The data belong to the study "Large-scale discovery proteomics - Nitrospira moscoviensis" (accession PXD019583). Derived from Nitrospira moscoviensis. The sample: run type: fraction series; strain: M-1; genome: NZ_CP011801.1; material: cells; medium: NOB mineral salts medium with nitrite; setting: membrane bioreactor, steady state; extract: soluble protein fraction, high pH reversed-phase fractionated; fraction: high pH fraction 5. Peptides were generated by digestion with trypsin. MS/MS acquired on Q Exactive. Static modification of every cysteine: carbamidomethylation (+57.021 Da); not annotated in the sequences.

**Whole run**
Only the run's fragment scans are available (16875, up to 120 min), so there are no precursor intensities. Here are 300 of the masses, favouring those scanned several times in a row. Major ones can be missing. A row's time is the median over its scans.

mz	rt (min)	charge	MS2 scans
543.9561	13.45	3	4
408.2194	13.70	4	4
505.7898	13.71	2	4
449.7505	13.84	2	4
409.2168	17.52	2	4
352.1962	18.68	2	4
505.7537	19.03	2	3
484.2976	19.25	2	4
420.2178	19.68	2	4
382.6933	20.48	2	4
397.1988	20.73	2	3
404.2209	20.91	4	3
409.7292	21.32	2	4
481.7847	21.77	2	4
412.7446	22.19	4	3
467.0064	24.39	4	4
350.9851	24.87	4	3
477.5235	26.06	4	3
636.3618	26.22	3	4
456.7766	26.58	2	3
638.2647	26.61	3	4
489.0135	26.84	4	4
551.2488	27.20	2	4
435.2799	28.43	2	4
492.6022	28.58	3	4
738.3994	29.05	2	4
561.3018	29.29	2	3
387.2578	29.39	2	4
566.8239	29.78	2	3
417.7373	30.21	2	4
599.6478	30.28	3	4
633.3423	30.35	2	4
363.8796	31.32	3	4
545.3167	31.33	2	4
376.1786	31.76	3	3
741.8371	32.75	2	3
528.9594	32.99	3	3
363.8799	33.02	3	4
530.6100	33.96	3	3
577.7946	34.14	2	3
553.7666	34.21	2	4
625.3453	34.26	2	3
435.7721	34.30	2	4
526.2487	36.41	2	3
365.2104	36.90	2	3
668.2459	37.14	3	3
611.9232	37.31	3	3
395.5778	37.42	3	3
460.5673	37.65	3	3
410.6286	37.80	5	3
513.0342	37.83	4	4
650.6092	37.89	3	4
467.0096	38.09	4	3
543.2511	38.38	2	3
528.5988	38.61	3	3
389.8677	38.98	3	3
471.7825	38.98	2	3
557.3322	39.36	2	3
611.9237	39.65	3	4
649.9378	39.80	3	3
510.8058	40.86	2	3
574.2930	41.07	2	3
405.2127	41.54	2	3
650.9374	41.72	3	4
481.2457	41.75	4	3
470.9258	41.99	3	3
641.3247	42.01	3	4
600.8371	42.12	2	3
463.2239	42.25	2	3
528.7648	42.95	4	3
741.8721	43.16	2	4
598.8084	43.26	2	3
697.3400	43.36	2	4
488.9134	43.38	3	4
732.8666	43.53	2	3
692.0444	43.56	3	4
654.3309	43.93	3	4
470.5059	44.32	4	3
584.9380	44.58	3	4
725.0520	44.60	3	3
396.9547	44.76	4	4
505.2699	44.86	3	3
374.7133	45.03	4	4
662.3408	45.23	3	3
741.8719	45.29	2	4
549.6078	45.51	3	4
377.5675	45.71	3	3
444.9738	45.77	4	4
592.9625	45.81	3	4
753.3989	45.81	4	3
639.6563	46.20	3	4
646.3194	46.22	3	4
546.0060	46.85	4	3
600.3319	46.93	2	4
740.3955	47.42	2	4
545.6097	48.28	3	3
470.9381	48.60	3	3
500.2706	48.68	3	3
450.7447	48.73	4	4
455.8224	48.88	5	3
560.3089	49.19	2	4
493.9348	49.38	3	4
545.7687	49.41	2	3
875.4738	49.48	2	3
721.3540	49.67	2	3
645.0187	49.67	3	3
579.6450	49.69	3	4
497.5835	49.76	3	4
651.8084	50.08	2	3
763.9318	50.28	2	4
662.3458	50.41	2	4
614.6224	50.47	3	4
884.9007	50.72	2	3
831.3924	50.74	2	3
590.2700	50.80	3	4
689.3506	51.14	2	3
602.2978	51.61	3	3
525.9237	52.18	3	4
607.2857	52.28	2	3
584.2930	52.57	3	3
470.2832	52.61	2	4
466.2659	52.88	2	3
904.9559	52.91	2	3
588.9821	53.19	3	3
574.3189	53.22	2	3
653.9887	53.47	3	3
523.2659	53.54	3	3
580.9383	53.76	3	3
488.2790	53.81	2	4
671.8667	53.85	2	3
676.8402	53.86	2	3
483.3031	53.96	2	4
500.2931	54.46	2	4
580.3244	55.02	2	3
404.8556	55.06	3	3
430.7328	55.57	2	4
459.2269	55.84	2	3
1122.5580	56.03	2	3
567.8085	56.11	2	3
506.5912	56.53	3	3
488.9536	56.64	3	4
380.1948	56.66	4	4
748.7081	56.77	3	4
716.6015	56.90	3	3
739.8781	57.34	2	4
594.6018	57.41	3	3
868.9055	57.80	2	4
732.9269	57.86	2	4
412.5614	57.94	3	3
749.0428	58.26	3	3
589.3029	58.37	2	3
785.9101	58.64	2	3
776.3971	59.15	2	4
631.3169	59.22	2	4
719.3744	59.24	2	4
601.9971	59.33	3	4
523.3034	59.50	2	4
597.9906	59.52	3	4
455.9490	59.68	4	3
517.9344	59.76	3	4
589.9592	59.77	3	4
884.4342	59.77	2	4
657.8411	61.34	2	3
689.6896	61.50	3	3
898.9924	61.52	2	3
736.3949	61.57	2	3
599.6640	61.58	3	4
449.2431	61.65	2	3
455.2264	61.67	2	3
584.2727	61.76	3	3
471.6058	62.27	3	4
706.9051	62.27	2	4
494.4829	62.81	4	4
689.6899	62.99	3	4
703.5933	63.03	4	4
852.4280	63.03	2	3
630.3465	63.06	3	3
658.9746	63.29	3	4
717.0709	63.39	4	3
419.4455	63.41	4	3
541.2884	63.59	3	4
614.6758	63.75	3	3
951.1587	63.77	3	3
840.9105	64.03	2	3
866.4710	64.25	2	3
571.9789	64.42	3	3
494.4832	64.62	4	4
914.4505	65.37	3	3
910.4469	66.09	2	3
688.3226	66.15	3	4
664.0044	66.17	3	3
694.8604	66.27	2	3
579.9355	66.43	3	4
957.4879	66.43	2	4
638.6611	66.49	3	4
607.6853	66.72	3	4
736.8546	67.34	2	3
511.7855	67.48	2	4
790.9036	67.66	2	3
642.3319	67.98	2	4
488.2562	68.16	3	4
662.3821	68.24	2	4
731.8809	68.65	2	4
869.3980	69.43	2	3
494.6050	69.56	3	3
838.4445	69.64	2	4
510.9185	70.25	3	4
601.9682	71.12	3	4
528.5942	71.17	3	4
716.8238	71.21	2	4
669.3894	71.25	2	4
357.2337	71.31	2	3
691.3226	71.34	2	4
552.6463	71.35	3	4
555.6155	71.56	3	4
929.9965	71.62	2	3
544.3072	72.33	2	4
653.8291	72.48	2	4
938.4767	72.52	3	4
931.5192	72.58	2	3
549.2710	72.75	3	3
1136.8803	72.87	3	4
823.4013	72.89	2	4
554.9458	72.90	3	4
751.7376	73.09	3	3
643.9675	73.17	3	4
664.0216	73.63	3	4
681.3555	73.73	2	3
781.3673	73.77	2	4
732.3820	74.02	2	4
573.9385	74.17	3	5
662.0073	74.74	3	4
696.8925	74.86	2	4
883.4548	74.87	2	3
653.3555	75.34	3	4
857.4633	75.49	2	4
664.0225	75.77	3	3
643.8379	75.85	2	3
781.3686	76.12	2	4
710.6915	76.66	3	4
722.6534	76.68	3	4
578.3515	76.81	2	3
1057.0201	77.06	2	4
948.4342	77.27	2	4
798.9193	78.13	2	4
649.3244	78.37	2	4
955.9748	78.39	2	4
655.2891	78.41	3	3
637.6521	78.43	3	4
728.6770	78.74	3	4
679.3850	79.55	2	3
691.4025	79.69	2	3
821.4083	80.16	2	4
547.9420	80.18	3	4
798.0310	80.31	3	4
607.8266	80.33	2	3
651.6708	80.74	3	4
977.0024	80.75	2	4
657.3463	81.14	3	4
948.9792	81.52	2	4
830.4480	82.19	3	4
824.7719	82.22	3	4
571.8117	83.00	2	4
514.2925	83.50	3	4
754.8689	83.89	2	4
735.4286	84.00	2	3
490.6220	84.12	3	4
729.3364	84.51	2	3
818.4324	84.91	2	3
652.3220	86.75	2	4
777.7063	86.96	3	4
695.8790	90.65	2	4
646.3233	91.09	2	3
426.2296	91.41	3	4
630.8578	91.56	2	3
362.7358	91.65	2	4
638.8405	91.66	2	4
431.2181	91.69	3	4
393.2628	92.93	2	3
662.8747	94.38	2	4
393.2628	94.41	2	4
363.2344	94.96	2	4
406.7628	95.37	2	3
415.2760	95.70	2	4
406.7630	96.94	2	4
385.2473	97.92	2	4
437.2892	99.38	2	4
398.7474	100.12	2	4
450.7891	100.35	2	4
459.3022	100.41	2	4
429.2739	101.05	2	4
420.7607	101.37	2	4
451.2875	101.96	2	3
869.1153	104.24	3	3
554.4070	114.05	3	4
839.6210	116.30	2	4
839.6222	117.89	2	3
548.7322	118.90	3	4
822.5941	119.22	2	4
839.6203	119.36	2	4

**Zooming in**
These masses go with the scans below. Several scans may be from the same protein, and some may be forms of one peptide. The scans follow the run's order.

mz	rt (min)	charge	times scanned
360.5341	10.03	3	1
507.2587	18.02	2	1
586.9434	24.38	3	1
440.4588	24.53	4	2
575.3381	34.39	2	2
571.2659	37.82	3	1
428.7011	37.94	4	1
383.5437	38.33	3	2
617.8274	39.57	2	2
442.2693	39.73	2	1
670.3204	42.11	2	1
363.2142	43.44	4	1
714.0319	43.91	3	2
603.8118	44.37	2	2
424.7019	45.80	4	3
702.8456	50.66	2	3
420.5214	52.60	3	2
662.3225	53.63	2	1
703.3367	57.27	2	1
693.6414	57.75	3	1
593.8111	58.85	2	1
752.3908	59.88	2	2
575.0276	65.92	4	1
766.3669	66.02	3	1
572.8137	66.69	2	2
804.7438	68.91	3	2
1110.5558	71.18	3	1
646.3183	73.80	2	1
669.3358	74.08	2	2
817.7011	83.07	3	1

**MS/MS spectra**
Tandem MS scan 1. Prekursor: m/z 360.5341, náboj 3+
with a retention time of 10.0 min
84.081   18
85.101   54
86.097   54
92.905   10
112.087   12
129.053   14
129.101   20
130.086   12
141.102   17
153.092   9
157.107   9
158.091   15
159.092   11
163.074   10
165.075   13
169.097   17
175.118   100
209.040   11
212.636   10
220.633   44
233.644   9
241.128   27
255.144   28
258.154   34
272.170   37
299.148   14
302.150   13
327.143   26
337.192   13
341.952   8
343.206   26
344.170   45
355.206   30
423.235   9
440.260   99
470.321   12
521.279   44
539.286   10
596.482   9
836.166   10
Peak assignments: 175.118 is y1 +R, 272.170 is y2 +P, 343.206 is y3 +A, 440.260 is y4 +P, 220.633 is y4^2+, 258.154 is b2 +TR, 355.206 is b3 +P, 539.286 is b5 +PS, 157.107 is y1-H2O, 158.091 is y1-NH3, 255.144 is y2-NH3, 423.235 is y4-NH3, 241.128 is b2-NH3, 337.192 is b3-H2O, 521.279 is b5-H2O, 141.102 is int PA-CO, 169.097 is int PA, 112.087 is immonium R-NH3
Peptide candidates:
- TRPPSTPAPR	high, 99%

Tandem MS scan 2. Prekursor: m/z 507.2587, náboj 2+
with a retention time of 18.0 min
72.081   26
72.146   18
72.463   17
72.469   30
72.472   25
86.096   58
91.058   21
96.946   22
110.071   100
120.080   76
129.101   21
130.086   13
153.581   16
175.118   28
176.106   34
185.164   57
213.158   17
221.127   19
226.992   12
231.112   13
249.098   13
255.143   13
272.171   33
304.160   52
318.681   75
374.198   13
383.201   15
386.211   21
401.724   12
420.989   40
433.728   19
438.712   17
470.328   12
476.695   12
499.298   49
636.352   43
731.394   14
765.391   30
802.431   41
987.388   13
Peak assignments: 175.118 is y1 +R, 272.171 is y2 +P, 386.211 is y3 +N, 499.298 is y4 +L, 636.352 is y5 +H, 318.681 is y5^2+, 765.391 is y6 +E, 383.201 is y6^2+, 433.728 is y7^2+ +T, 255.143 is y2-NH3, 374.198 is y6-H2O^2+, 231.112 is b2-H2O, 221.127 is a2, 86.096 is immonium L/I, 110.071 is immonium H, 120.080 is immonium F
Peptide candidates:
- FTEHLNPR	high, 99%

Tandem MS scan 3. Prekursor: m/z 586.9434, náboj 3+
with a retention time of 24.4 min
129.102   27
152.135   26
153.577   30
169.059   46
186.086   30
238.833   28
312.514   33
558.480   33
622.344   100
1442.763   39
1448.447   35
Peak assignments: 622.344 is y6, 186.086 is b2 +GQ, 169.059 is b2-NH3
Peptide candidates:
- GQPGQAGWMSHPAAHAR	low, 60%

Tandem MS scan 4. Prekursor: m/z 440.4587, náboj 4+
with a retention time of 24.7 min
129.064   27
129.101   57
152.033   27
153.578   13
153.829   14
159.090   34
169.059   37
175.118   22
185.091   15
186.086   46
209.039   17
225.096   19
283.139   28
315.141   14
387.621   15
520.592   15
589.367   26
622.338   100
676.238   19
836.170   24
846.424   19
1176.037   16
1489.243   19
Peak assignments: 175.118 is y1 +R, 622.338 is y6, 846.424 is y8 +SH, 186.086 is b2 +GQ, 283.139 is b3 +P, 169.059 is b2-NH3, 129.064 is int AG, 225.096 is int SH, 315.141 is int AGW, 159.090 is immonium W
Peptide candidates:
- GQPGQAGWMSHPAAHAR	fairly high, 90%

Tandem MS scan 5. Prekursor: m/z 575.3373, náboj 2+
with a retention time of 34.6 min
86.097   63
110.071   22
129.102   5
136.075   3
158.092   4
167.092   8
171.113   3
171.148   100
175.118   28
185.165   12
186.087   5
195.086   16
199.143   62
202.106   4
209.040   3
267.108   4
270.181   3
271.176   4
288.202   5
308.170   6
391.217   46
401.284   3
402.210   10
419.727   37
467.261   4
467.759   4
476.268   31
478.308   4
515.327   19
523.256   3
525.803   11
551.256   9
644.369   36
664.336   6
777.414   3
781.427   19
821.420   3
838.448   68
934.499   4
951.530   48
Peak assignments: 175.118 is y1 +R, 288.202 is y2 +L, 401.284 is y3 +I, 515.327 is y4 +N, 644.369 is y5 +E, 781.427 is y6 +H, 391.217 is y6^2+, 838.448 is y7 +G, 419.727 is y7^2+, 951.530 is y8 +I, 476.268 is y8^2+, 525.803 is y9^2+ +V, 199.143 is b2 +VV, 158.092 is y1-NH3, 271.176 is y2-NH3, 821.420 is y7-NH3, 934.499 is y8-NH3, 467.261 is y8-H2O^2+, 467.759 is y8-NH3^2+, 171.148 is a2, 167.092 is int GH-CO, 171.113 is int IG, 195.086 is int GH, 267.108 is int HE, 270.181 is int VIG, 308.170 is int IGH, 86.097 is immonium L/I, 110.071 is immonium H
Peptide candidates:
- VVIGHENILR	high, 99%

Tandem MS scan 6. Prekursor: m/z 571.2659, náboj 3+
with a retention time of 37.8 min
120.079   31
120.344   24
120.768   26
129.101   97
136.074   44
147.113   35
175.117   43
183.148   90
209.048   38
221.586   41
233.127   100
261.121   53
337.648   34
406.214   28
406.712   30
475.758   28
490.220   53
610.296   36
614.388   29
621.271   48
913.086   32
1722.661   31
Peak assignments: 147.113 is y1 +K, 337.648 is y6^2+, 490.220 is y9^2+ +PAH, 621.271 is y11^2+ +FD, 129.101 is y1-H2O, 610.296 is y6-CH4SO, 183.148 is a2, 120.079 is immonium F, 136.074 is immonium Y
Peptide candidates:
- LPPYFDPAHHDAM[Oxidation]GK	fairly high, 90%

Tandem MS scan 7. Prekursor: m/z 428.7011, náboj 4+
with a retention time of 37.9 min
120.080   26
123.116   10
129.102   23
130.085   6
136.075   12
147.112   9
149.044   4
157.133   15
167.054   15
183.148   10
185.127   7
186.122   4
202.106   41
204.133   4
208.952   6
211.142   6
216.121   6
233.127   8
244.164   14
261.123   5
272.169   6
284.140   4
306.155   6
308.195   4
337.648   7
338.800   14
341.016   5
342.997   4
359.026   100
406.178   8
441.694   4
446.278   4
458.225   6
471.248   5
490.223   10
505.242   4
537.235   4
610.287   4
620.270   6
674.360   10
Same neutral mass as scan 6, in a different charge state and at about the same time. Shared peaks include scan 6's y1, y6^2+ and y9^2+.
Peak assignments: 147.112 is y1 +K, 204.133 is y2 +G, 537.235 is y5 +DAM[Oxidation], 337.648 is y6^2+ +H, 406.178 is y7^2+ +H, 441.694 is y8^2+ +A, 490.223 is y9^2+ +P, 211.142 is b2 +LP, 308.195 is b3 +P, 129.102 is y1-H2O, 130.085 is y1-NH3, 186.122 is y2-H2O, 610.287 is y6-CH4SO, 458.225 is y9-CH4SO^2+, 183.148 is a2, 306.155 is int PAH, 505.242 is int PPYF, 620.270 is int PPYFD, 120.080 is immonium F, 136.075 is immonium Y
Peptide candidates:
- LPPYFDPAHHDAM[Oxidation]GK	high, 99%

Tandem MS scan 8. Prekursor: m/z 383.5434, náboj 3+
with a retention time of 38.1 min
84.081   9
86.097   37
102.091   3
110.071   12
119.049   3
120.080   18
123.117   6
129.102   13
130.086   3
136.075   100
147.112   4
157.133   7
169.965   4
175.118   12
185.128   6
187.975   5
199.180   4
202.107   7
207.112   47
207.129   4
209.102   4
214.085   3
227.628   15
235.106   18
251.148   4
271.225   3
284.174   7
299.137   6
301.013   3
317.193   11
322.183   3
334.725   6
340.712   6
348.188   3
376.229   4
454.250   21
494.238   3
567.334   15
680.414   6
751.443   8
Peak assignments: 175.118 is y1 +R, 317.193 is y3 +AA, 454.250 is y4 +H, 227.628 is y4^2+, 567.334 is y5 +L, 284.174 is y5^2+, 680.414 is y6 +I, 340.712 is y6^2+, 751.443 is y7 +A, 376.229 is y7^2+, 235.106 is b2 +AY, 207.112 is a2, 157.133 is int AI-CO, 185.128 is int AI, 209.102 is int HA, 251.148 is int LH, 322.183 is int LHA, 348.188 is int YAI, 86.097 is immonium L/I, 110.071 is immonium H, 136.075 is immonium Y
Peptide candidates:
- AYYAILHAAR	high, 99%

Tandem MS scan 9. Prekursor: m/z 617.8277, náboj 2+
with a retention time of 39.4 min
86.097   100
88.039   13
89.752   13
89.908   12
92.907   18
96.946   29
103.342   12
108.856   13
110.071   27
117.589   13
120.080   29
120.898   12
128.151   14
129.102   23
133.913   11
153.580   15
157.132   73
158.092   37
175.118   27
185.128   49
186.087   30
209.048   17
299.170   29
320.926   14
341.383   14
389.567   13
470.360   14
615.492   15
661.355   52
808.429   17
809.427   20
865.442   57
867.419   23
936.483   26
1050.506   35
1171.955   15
Peak assignments: 175.118 is y1 +R, 661.355 is y6, 808.429 is y7 +F, 865.442 is y8 +G, 936.483 is y9 +A, 185.128 is b2 +AI, 299.170 is b3 +N, 158.092 is y1-NH3, 157.132 is a2, 186.087 is int NA, 86.097 is immonium L/I, 120.080 is immonium F
Peptide candidates:
- AINAGFATTNVR	high, 99%

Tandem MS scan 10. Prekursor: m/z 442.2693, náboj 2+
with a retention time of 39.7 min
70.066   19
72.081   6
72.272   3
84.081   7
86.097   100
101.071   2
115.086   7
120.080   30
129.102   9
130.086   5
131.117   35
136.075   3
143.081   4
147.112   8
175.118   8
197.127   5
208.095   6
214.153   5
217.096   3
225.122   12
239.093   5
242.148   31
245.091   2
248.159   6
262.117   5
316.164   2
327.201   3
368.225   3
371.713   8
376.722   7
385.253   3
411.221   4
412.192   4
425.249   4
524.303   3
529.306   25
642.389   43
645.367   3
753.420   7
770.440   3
Peak assignments: 175.118 is y1 +R, 385.253 is y3 +PL, 529.306 is y5 +SG, 642.389 is y6 +L, 770.440 is y7 +Q, 242.148 is b2 +LQ, 368.225 is y3-NH3, 425.249 is y4-NH3, 753.420 is y7-NH3, 376.722 is y7-H2O^2+, 225.122 is b2-NH3, 214.153 is a2, 70.066 is immonium P, 86.097 is immonium L/I, 101.071 is immonium Q
Peptide candidates:
- LQLSGPLR	high, 99%

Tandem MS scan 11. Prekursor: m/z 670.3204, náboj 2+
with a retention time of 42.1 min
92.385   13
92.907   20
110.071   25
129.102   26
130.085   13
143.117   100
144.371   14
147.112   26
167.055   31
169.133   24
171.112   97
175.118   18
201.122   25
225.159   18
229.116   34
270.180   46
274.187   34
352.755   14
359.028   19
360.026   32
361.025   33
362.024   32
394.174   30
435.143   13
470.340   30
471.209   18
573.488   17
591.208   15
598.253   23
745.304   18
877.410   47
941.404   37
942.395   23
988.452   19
Peak assignments: 147.112 is y1 +K, 394.174 is y3 +CS, 598.253 is y5 +GF, 745.304 is y6 +M[Oxidation], 941.404 is y8 +PV, 471.209 is y8^2+, 171.112 is b2 +AV, 270.180 is b3 +V, 129.102 is y1-H2O, 130.085 is y1-NH3, 143.117 is a2, 201.122 is int VE-CO, 229.116 is int VE
Peptide candidates:
- AVVEPVM[Oxidation]GFCSK	high, 99%

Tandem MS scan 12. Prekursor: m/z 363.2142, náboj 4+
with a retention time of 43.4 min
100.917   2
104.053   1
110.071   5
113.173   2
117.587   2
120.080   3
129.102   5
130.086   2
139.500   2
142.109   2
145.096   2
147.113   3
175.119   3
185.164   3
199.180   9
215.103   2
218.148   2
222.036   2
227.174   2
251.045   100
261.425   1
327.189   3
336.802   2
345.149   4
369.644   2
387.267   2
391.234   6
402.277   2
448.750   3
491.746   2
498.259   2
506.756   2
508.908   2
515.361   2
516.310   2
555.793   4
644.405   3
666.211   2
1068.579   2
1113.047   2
Peak assignments: 147.113 is y1 +K, 402.277 is y3 +VR, 515.361 is y4 +L, 644.405 is y5 +E, 391.234 is y6^2+ +H, 448.750 is y7^2+ +D, 555.793 is y9^2+ +VD, 227.174 is b2 +LL, 129.102 is y1-H2O, 130.086 is y1-NH3, 199.180 is a2, 110.071 is immonium H
Peptide candidates:
- LLIVDDHELVRK	high, 99%

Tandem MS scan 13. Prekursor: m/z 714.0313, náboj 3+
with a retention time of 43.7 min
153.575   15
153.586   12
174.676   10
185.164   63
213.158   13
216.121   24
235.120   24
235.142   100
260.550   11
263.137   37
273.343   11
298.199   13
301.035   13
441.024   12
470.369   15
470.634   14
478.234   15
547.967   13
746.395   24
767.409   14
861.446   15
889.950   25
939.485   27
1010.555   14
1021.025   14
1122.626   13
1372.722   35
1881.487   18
Peak assignments: 1010.555 is y9, 1372.722 is y12 +PHQ, 861.446 is y15^2+ +PDH, 889.950 is y16^2+ +G, 939.485 is y17^2+ +V, 1021.025 is y18^2+ +Y, 263.137 is b2 +VY, 746.395 is y13-H2O^2+, 235.142 is a2, 235.120 is int HP
Peptide candidates:
- VYVGPDHPHQAQRPEPISL	fairly high, 90%

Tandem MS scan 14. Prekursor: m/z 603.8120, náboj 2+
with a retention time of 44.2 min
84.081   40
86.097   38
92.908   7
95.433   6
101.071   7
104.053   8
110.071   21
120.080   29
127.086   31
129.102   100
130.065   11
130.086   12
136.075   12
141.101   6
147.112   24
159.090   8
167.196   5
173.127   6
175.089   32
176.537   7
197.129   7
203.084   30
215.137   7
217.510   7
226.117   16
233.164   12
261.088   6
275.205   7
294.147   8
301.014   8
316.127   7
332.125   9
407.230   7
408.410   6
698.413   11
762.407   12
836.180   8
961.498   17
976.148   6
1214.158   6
Peak assignments: 147.112 is y1 +K, 294.147 is y2 +M[Oxidation], 407.230 is y3 +I, 762.407 is y7, 203.084 is b2 +AM, 332.125 is b3 +E, 129.102 is y1-H2O, 130.086 is y1-NH3, 698.413 is y7-CH4SO, 175.089 is a2, 84.081 is immonium K-NH3, 86.097 is immonium L/I, 101.071 is immonium Q, 104.053 is immonium M
Peptide candidates:
- AMEIGAQVIM[Oxidation]K	high, 99%

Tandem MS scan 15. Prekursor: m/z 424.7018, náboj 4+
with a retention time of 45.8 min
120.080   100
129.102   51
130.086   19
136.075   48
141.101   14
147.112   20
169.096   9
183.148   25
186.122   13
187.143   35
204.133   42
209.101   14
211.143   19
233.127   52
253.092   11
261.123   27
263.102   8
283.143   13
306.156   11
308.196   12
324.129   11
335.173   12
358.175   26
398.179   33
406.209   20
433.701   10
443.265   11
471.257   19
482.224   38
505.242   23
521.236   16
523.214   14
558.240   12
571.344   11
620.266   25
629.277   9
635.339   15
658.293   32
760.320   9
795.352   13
Relative to scan 7, this peptide measures about 16.00 Da lighter. Recurring here: scan 7's b2, b3, y1 and y2. Shifted by that mass, divided by the ion's charge: that scan's y5 to 521.236, y7^2+ to 398.179, y8^2+ to 433.701, y9^2+ to 482.224.
Peak assignments: 147.112 is y1 +K, 204.133 is y2 +G, 335.173 is y3 +M, 406.209 is y4 +A, 521.236 is y5 +D, 261.123 is y5^2+, 658.293 is y6 +H, 795.352 is y7 +H, 398.179 is y7^2+, 433.701 is y8^2+ +A, 482.224 is y9^2+ +P, 211.143 is b2 +LP, 308.196 is b3 +P, 471.257 is b4 +Y, 129.102 is y1-H2O, 130.086 is y1-NH3, 186.122 is y2-H2O, 183.148 is a2, 443.265 is a4, 141.101 is int PA-CO, 169.096 is int PA, 209.101 is int AH, 253.092 is int HD, 263.102 is int FD, 306.156 is int PAH, 324.129 is int HDA, 358.175 is int PPY, 505.242 is int PPYF, 523.214 is int PYFD, 558.240 is int PAHHD, 620.266 is int PPYFD, 629.277 is int PAHHDA, 120.080 is immonium F, 136.075 is immonium Y
Peptide candidates:
- LPPYFDPAHHDAMGK	high, 99%

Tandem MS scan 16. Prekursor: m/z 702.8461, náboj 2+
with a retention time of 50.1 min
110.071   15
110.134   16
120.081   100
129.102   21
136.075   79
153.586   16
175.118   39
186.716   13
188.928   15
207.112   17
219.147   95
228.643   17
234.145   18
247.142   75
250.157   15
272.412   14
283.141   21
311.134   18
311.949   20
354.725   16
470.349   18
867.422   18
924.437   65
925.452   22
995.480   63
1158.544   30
Peak assignments: 175.118 is y1 +R, 867.422 is y8, 924.437 is y9 +G, 995.480 is y10 +A, 1158.544 is y11 +Y, 247.142 is b2 +VF, 219.147 is a2, 283.141 is int FY-CO, 311.134 is int FY, 120.081 is immonium F, 136.075 is immonium Y
Peptide candidates:
- VFYAGTNGSGLYR	fairly high, 90%

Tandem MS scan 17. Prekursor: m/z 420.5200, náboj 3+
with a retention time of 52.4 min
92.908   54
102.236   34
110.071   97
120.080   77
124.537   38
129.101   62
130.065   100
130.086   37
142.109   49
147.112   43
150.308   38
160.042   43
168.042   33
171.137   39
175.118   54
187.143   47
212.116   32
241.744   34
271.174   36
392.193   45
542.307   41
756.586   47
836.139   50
Peak assignments: none made
Peptide candidates: unidentified

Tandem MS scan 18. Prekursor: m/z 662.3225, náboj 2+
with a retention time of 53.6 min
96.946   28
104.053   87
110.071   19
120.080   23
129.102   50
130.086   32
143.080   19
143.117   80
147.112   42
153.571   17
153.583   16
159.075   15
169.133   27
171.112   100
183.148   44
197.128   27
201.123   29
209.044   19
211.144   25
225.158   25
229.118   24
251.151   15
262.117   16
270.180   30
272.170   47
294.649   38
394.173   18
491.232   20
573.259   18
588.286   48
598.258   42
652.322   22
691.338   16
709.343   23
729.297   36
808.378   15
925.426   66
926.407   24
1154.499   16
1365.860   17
Against scan 11, this peptide measures about 16.00 Da lighter. The peaks in common include that scan's b2, b3, y1, y3 and y5. Moved by the same mass: that scan's y6 to 729.297, y8 to 925.426.
Peak assignments: 147.112 is y1 +K, 394.173 is y3 +CS, 598.258 is y5 +GF, 729.297 is y6 +M, 925.426 is y8 +PV, 171.112 is b2 +AV, 270.180 is b3 +V, 129.102 is y1-H2O, 130.086 is y1-NH3, 143.117 is a2, 169.133 is int PV-CO, 197.128 is int PV, 201.123 is int VE-CO, 229.118 is int VE, 104.053 is immonium M, 120.080 is immonium F
Peptide candidates:
- AVVEPVMGFCSK	high, 99%

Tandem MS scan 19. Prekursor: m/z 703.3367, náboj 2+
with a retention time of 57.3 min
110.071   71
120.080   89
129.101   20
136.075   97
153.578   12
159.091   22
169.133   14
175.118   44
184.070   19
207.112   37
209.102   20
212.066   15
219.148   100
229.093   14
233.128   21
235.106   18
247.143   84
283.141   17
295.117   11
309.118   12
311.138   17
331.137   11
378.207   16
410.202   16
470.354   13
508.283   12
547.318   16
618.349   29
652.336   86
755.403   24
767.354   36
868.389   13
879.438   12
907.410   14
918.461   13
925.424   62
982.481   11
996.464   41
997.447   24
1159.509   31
Compared with scan 16, the neutral mass is about 0.98 Da heavier. Shared peaks include that scan's b2 and y1. Shifted by that mass: that scan's y9 to 925.424, y10 to 996.464, y11 to 1159.509.
Peak assignments: 175.118 is y1 +R, 508.283 is y4 +GLY, 652.336 is y6 +GS, 767.354 is y7 +N[Deamidated], 925.424 is y9 +GT, 996.464 is y10 +A, 1159.509 is y11 +Y, 247.143 is b2 +VF, 410.202 is b3 +Y, 907.410 is y9-H2O, 219.148 is a2, 207.112 is int YA-CO, 235.106 is int YA, 283.141 is int FY-CO, 311.138 is int FY, 120.080 is immonium F, 136.075 is immonium Y
Peptide candidates:
- VFYAGTN[Deamidated]GSGLYR	high, 99%

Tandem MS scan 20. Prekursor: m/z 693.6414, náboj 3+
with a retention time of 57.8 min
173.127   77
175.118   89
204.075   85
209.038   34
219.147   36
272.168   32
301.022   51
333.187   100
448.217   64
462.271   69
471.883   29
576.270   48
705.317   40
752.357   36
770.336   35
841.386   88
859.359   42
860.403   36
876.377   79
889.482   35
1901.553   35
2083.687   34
Peak assignments: none made
Peptide candidates: not identified

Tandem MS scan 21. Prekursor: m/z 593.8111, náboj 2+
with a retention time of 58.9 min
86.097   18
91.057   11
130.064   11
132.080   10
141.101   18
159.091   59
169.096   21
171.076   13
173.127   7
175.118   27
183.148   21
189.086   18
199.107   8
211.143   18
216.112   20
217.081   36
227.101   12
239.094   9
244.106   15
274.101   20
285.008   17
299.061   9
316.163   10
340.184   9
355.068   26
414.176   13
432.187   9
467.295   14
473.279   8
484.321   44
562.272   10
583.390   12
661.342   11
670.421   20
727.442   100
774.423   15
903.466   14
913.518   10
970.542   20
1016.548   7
Peak assignments: 175.118 is y1 +R, 484.321 is y4 +PIV, 583.390 is y5 +V, 670.421 is y6 +S, 727.442 is y7 +G, 913.518 is y8 +W, 970.542 is y9 +G, 217.081 is b2 +TD, 274.101 is b3 +G, 467.295 is y4-NH3, 189.086 is a2, 183.148 is int PI-CO, 211.143 is int PI, 216.112 is int GW-CO, 244.106 is int GW, 86.097 is immonium L/I, 159.091 is immonium W
Peptide candidates:
- TDGWGSVPIVR	high, 99%

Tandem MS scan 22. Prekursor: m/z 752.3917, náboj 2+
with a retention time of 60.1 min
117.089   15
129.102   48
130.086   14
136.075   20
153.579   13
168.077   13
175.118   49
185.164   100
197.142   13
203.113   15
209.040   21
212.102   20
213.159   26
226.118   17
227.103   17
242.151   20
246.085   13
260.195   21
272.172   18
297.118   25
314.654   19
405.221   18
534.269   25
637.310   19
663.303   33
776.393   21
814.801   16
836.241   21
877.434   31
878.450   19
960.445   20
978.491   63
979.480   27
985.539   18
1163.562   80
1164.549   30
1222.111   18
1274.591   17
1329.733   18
Peak assignments: 175.118 is y1 +R, 405.221 is y3 +VM, 534.269 is y4 +E, 663.303 is y5 +E, 776.393 is y6 +L, 877.434 is y7 +T, 978.491 is y8 +T, 1163.562 is y10 +GQ, 213.159 is b2 +VI, 1274.591 is y11-NH3, 637.310 is y11-H2O^2+, 185.164 is a2, 242.151 is int IQ
Peptide candidates:
- VIQGQTTLEEVMR	high, 99%

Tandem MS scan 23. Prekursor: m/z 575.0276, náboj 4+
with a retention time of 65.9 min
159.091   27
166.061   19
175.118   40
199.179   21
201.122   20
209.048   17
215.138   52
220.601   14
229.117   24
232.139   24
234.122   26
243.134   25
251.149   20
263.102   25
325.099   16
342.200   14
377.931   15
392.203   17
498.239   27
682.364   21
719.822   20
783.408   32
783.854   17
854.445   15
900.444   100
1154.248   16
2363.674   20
Peak assignments: 175.118 is y1 +R, 232.139 is y2 +G, 498.239 is y4 +HE, 682.364 is y6 +AL, 783.408 is y7 +T, 392.203 is y7^2+, 854.445 is y8 +A, 719.822 is y13^2+, 783.854 is y15^2+ +AG, 243.134 is b2 +LE, 215.138 is a2, 201.122 is int DL-CO, 229.117 is int DL, 251.149 is int LH, 263.102 is int FD, 342.200 is int DLL
Peptide candidates:
- LEFDLLAGHGECTATALHEGR	fairly high, 90%

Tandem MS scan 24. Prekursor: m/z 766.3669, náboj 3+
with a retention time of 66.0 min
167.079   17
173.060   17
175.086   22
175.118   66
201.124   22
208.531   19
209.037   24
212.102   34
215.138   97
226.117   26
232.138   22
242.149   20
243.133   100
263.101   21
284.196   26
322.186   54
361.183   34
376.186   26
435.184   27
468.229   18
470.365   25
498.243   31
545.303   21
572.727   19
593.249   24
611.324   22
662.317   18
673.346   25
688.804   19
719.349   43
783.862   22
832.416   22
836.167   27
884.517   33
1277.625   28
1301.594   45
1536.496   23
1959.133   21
Same neutral mass as scan 23, at another charge and at about the same time. Recurring here: scan 23's b2, y1, y2, y4 and y15^2+.
Peak assignments: 175.118 is y1 +R, 232.138 is y2 +G, 361.183 is y3 +E, 498.243 is y4 +H, 611.324 is y5 +L, 1301.594 is y12, 783.862 is y15^2+ +AGH, 243.133 is b2 +LE, 215.138 is a2, 242.149 is int LAG, 322.186 is int ALH, 376.186 is int FDL
Peptide candidates:
- LEFDLLAGHGECTATALHEGR	fairly high, 90%

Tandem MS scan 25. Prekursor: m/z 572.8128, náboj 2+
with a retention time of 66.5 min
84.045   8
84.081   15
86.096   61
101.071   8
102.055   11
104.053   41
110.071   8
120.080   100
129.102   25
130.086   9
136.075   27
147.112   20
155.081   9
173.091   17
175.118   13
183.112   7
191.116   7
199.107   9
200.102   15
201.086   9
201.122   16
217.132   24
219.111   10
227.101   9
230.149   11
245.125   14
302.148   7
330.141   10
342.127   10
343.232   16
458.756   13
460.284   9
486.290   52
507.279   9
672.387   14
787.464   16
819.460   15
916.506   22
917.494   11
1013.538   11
Peak assignments: 147.112 is y1 +K, 486.290 is y4 +PLE, 672.387 is y6 +SV, 819.460 is y7 +F, 916.506 is y8 +P, 458.756 is y8^2+, 129.102 is y1-H2O, 130.086 is y1-NH3, 1013.538 is y9-H2O, 201.122 is a2, 217.132 is int PF-CO, 245.125 is int PF, 84.045 is immonium E-H2O, 84.081 is immonium K-NH3, 86.096 is immonium L/I, 102.055 is immonium E, 120.080 is immonium F
Peptide candidates:
- IDPFSVPLEK	high, 99%

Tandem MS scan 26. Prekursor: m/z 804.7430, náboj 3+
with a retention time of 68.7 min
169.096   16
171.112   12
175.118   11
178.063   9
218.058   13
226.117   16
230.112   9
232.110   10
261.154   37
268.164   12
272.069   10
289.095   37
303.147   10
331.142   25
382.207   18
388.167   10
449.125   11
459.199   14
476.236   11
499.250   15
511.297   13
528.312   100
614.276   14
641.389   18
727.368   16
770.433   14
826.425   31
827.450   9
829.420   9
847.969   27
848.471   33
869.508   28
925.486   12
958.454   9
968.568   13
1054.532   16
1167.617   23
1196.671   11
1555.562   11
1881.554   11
Peak assignments: 261.154 is y2 +NK, 528.312 is y5 +PAV, 641.389 is y6 +I, 770.433 is y7 +E, 869.508 is y8 +V, 968.568 is y9 +V, 1196.671 is y11 +DI, 847.969 is y16^2+, 171.112 is b2 +LG, 331.142 is b3 +C, 459.199 is b4 +Q, 511.297 is y5-NH3, 303.147 is a3, 169.096 is int PA, 218.058 is int GC, 268.164 is int PAV, 289.095 is int CQ, 382.207 is int PAVN, 449.125 is int CQC, 499.250 is int PN[Deamidated]GTK, 614.276 is int PN[Deamidated]GTKD, 848.471 is y16^2+ isotope
Peptide candidates:
- LGCQCVPN[Deamidated]GTKDIVVEIPAVNK	fairly high, 90%

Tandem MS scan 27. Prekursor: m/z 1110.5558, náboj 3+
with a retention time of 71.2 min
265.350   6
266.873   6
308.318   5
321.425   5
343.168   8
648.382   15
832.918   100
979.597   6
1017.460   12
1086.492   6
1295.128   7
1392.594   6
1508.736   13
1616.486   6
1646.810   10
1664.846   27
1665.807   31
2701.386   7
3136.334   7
Peak assignments: none made
Peptide candidates: no reliable match

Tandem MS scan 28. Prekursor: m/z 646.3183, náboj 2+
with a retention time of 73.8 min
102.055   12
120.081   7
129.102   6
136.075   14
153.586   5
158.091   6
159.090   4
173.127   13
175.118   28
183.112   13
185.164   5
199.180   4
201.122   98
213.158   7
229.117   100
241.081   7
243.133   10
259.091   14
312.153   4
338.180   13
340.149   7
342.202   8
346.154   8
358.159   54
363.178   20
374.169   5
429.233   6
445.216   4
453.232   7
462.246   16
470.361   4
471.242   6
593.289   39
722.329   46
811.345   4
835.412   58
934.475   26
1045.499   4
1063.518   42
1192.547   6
Peak assignments: 175.118 is y1 +R, 363.178 is y3 +GM, 462.246 is y4 +V, 593.289 is y5 +M, 722.329 is y6 +E, 835.412 is y7 +L, 934.475 is y8 +V, 1063.518 is y9 +E, 229.117 is b2 +VE, 358.159 is b3 +E, 158.091 is y1-NH3, 346.154 is y3-NH3, 445.216 is y4-NH3, 340.149 is b3-H2O, 201.122 is a2, 185.164 is int VL-CO, 213.158 is int VL, 241.081 is int EE-H2O, 243.133 is int LE, 259.091 is int EE, 342.202 is int EVL, 374.169 is int LEM, 471.242 is int EEVL, 102.055 is immonium E
Peptide candidates:
- VEEVLEMVGMR	high, 99%

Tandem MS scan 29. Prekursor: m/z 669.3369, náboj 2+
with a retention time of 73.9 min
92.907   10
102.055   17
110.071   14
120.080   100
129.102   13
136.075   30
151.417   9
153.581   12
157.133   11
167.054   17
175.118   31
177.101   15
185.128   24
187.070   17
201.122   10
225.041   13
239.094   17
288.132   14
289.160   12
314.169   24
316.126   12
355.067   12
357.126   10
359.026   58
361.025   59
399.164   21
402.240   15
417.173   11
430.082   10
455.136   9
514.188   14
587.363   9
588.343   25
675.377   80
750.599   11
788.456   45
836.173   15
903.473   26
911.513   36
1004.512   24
Peak assignments: 175.118 is y1 +R, 289.160 is y2 +N, 402.240 is y3 +L, 588.343 is y5 +SV, 675.377 is y6 +S, 788.456 is y7 +I, 903.473 is y8 +D, 187.070 is b2 +EG, 316.126 is b3-H2O, 417.173 is b4-H2O, 102.055 is a1, 201.122 is int IS, 120.080 is immonium F
Peptide candidates:
- EGFTDISSVLNR	high, 99%

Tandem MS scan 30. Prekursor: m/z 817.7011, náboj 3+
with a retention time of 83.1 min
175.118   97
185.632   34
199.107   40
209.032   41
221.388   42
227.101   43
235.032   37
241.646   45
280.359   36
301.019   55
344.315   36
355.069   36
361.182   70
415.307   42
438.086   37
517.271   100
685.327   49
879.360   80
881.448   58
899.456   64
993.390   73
Peak assignments: 175.118 is y1 +R, 361.182 is y3 +AD, 517.271 is y5 +GV, 879.360 is y8 +SCD, 993.390 is y9 +N, 685.327 is b6, 899.456 is b8 +IT, 881.448 is b8-H2O, 199.107 is int TP, 227.101 is int PE
Peptide candidates:
- DVIYHGITPEFWNSCDGVADR	fairly high, 90%

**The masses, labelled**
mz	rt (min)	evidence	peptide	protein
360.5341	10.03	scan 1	TRPPSTPAPR	devR
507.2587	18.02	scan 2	FTEHLNPR	ADP/GDP-polyphosphate phosphotransferase (A0A0K2GHC4)
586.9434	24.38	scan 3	GQPGQAGWMSHPAAHAR (uncertain)	TldD/PmbA family protein (A0A0K2GK14), if the peptide is right
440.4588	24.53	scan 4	GQPGQAGWMSHPAAHAR	TldD/PmbA family protein (A0A0K2GK14)
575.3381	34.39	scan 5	VVIGHENILR	lpxA
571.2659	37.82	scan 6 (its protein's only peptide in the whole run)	LPPYFDPAHHDAM[Oxidation]GK	pyrD (rests on one peptide)
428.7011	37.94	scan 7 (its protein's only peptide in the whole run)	LPPYFDPAHHDAM[Oxidation]GK	pyrD (rests on one peptide)
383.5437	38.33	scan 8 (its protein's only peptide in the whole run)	AYYAILHAAR	HEPN domain-containing protein (A0A0K2G7T1) (rests on one peptide)
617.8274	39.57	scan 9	AINAGFATTNVR	Sortilin N-terminal domain-containing protein (A0A0K2G7W5)
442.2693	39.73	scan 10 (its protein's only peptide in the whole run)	LQLSGPLR	Putative O-methyltransferase, family 2 (A0A0K2GGH7) (rests on one peptide)
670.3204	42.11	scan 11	AVVEPVM[Oxidation]GFCSK	ADP/GDP-polyphosphate phosphotransferase (A0A0K2GHC4)
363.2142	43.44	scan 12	LLIVDDHELVRK	devR
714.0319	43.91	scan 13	VYVGPDHPHQAQRPEPISL	rplM
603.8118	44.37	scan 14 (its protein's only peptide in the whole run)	AMEIGAQVIM[Oxidation]K	pyrH (rests on one peptide)
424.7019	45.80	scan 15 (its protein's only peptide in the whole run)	LPPYFDPAHHDAMGK	pyrD (rests on one peptide)
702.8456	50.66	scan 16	VFYAGTNGSGLYR	Sortilin N-terminal domain-containing protein (A0A0K2G7W5)
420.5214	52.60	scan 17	unknown	-
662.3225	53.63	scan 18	AVVEPVMGFCSK	ADP/GDP-polyphosphate phosphotransferase (A0A0K2GHC4)
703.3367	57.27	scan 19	VFYAGTN[Deamidated]GSGLYR	Sortilin N-terminal domain-containing protein (A0A0K2G7W5)
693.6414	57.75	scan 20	unknown	-
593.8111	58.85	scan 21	TDGWGSVPIVR	TldD/PmbA family protein (A0A0K2GK14)
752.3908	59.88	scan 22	VIQGQTTLEEVMR	gspE
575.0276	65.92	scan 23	LEFDLLAGHGECTATALHEGR	TldD/PmbA family protein (A0A0K2GK14)
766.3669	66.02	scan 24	LEFDLLAGHGECTATALHEGR	TldD/PmbA family protein (A0A0K2GK14)
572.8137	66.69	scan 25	IDPFSVPLEK	TldD/PmbA family protein (A0A0K2GK14)
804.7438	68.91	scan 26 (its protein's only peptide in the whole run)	LGCQCVPN[Deamidated]GTKDIVVEIPAVNK	fdxB (rests on one peptide)
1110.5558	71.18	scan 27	unknown	-
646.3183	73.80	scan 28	VEEVLEMVGMR	ABC transporter domain-containing protein (A0A0K2G8W3)
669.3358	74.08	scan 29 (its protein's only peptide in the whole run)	EGFTDISSVLNR	Putative Transcriptional regulator, Crp/Fnr family (A0A0K2GFD1) (rests on one peptide)
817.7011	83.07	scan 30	DVIYHGITPEFWNSCDGVADR	TldD/PmbA family protein (A0A0K2GK14)

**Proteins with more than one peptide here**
- Scans 1 and 12: 2 peptides of Transcriptional regulatory protein DevR (DosR) (devR, A0A0K2G7Q0). These scans cover residues 8-19 and 143-152 of its 224 residues.
- Scans 2, 11 and 18: 2 peptides of ADP/GDP-polyphosphate phosphotransferase (NITMOv2_3951, A0A0K2GHC4). These scans cover residues 136-143 and 187-198 of its 337 residues.
- Scans 4, 21, 23, 24, 25 and 30: 5 peptides of TldD/PmbA family protein (NITMOv2_4831, A0A0K2GK14). These scans cover residues 118-127, 169-189, 350-360, 422-442 and 456-472 of its 484 residues. Scan 3 may belong here too.
- Scans 9, 16 and 19: 2 peptides of Sortilin N-terminal domain-containing protein (NITMOv2_0612, A0A0K2G7W5). These scans cover residues 286-297 and 308-320 of its 338 residues.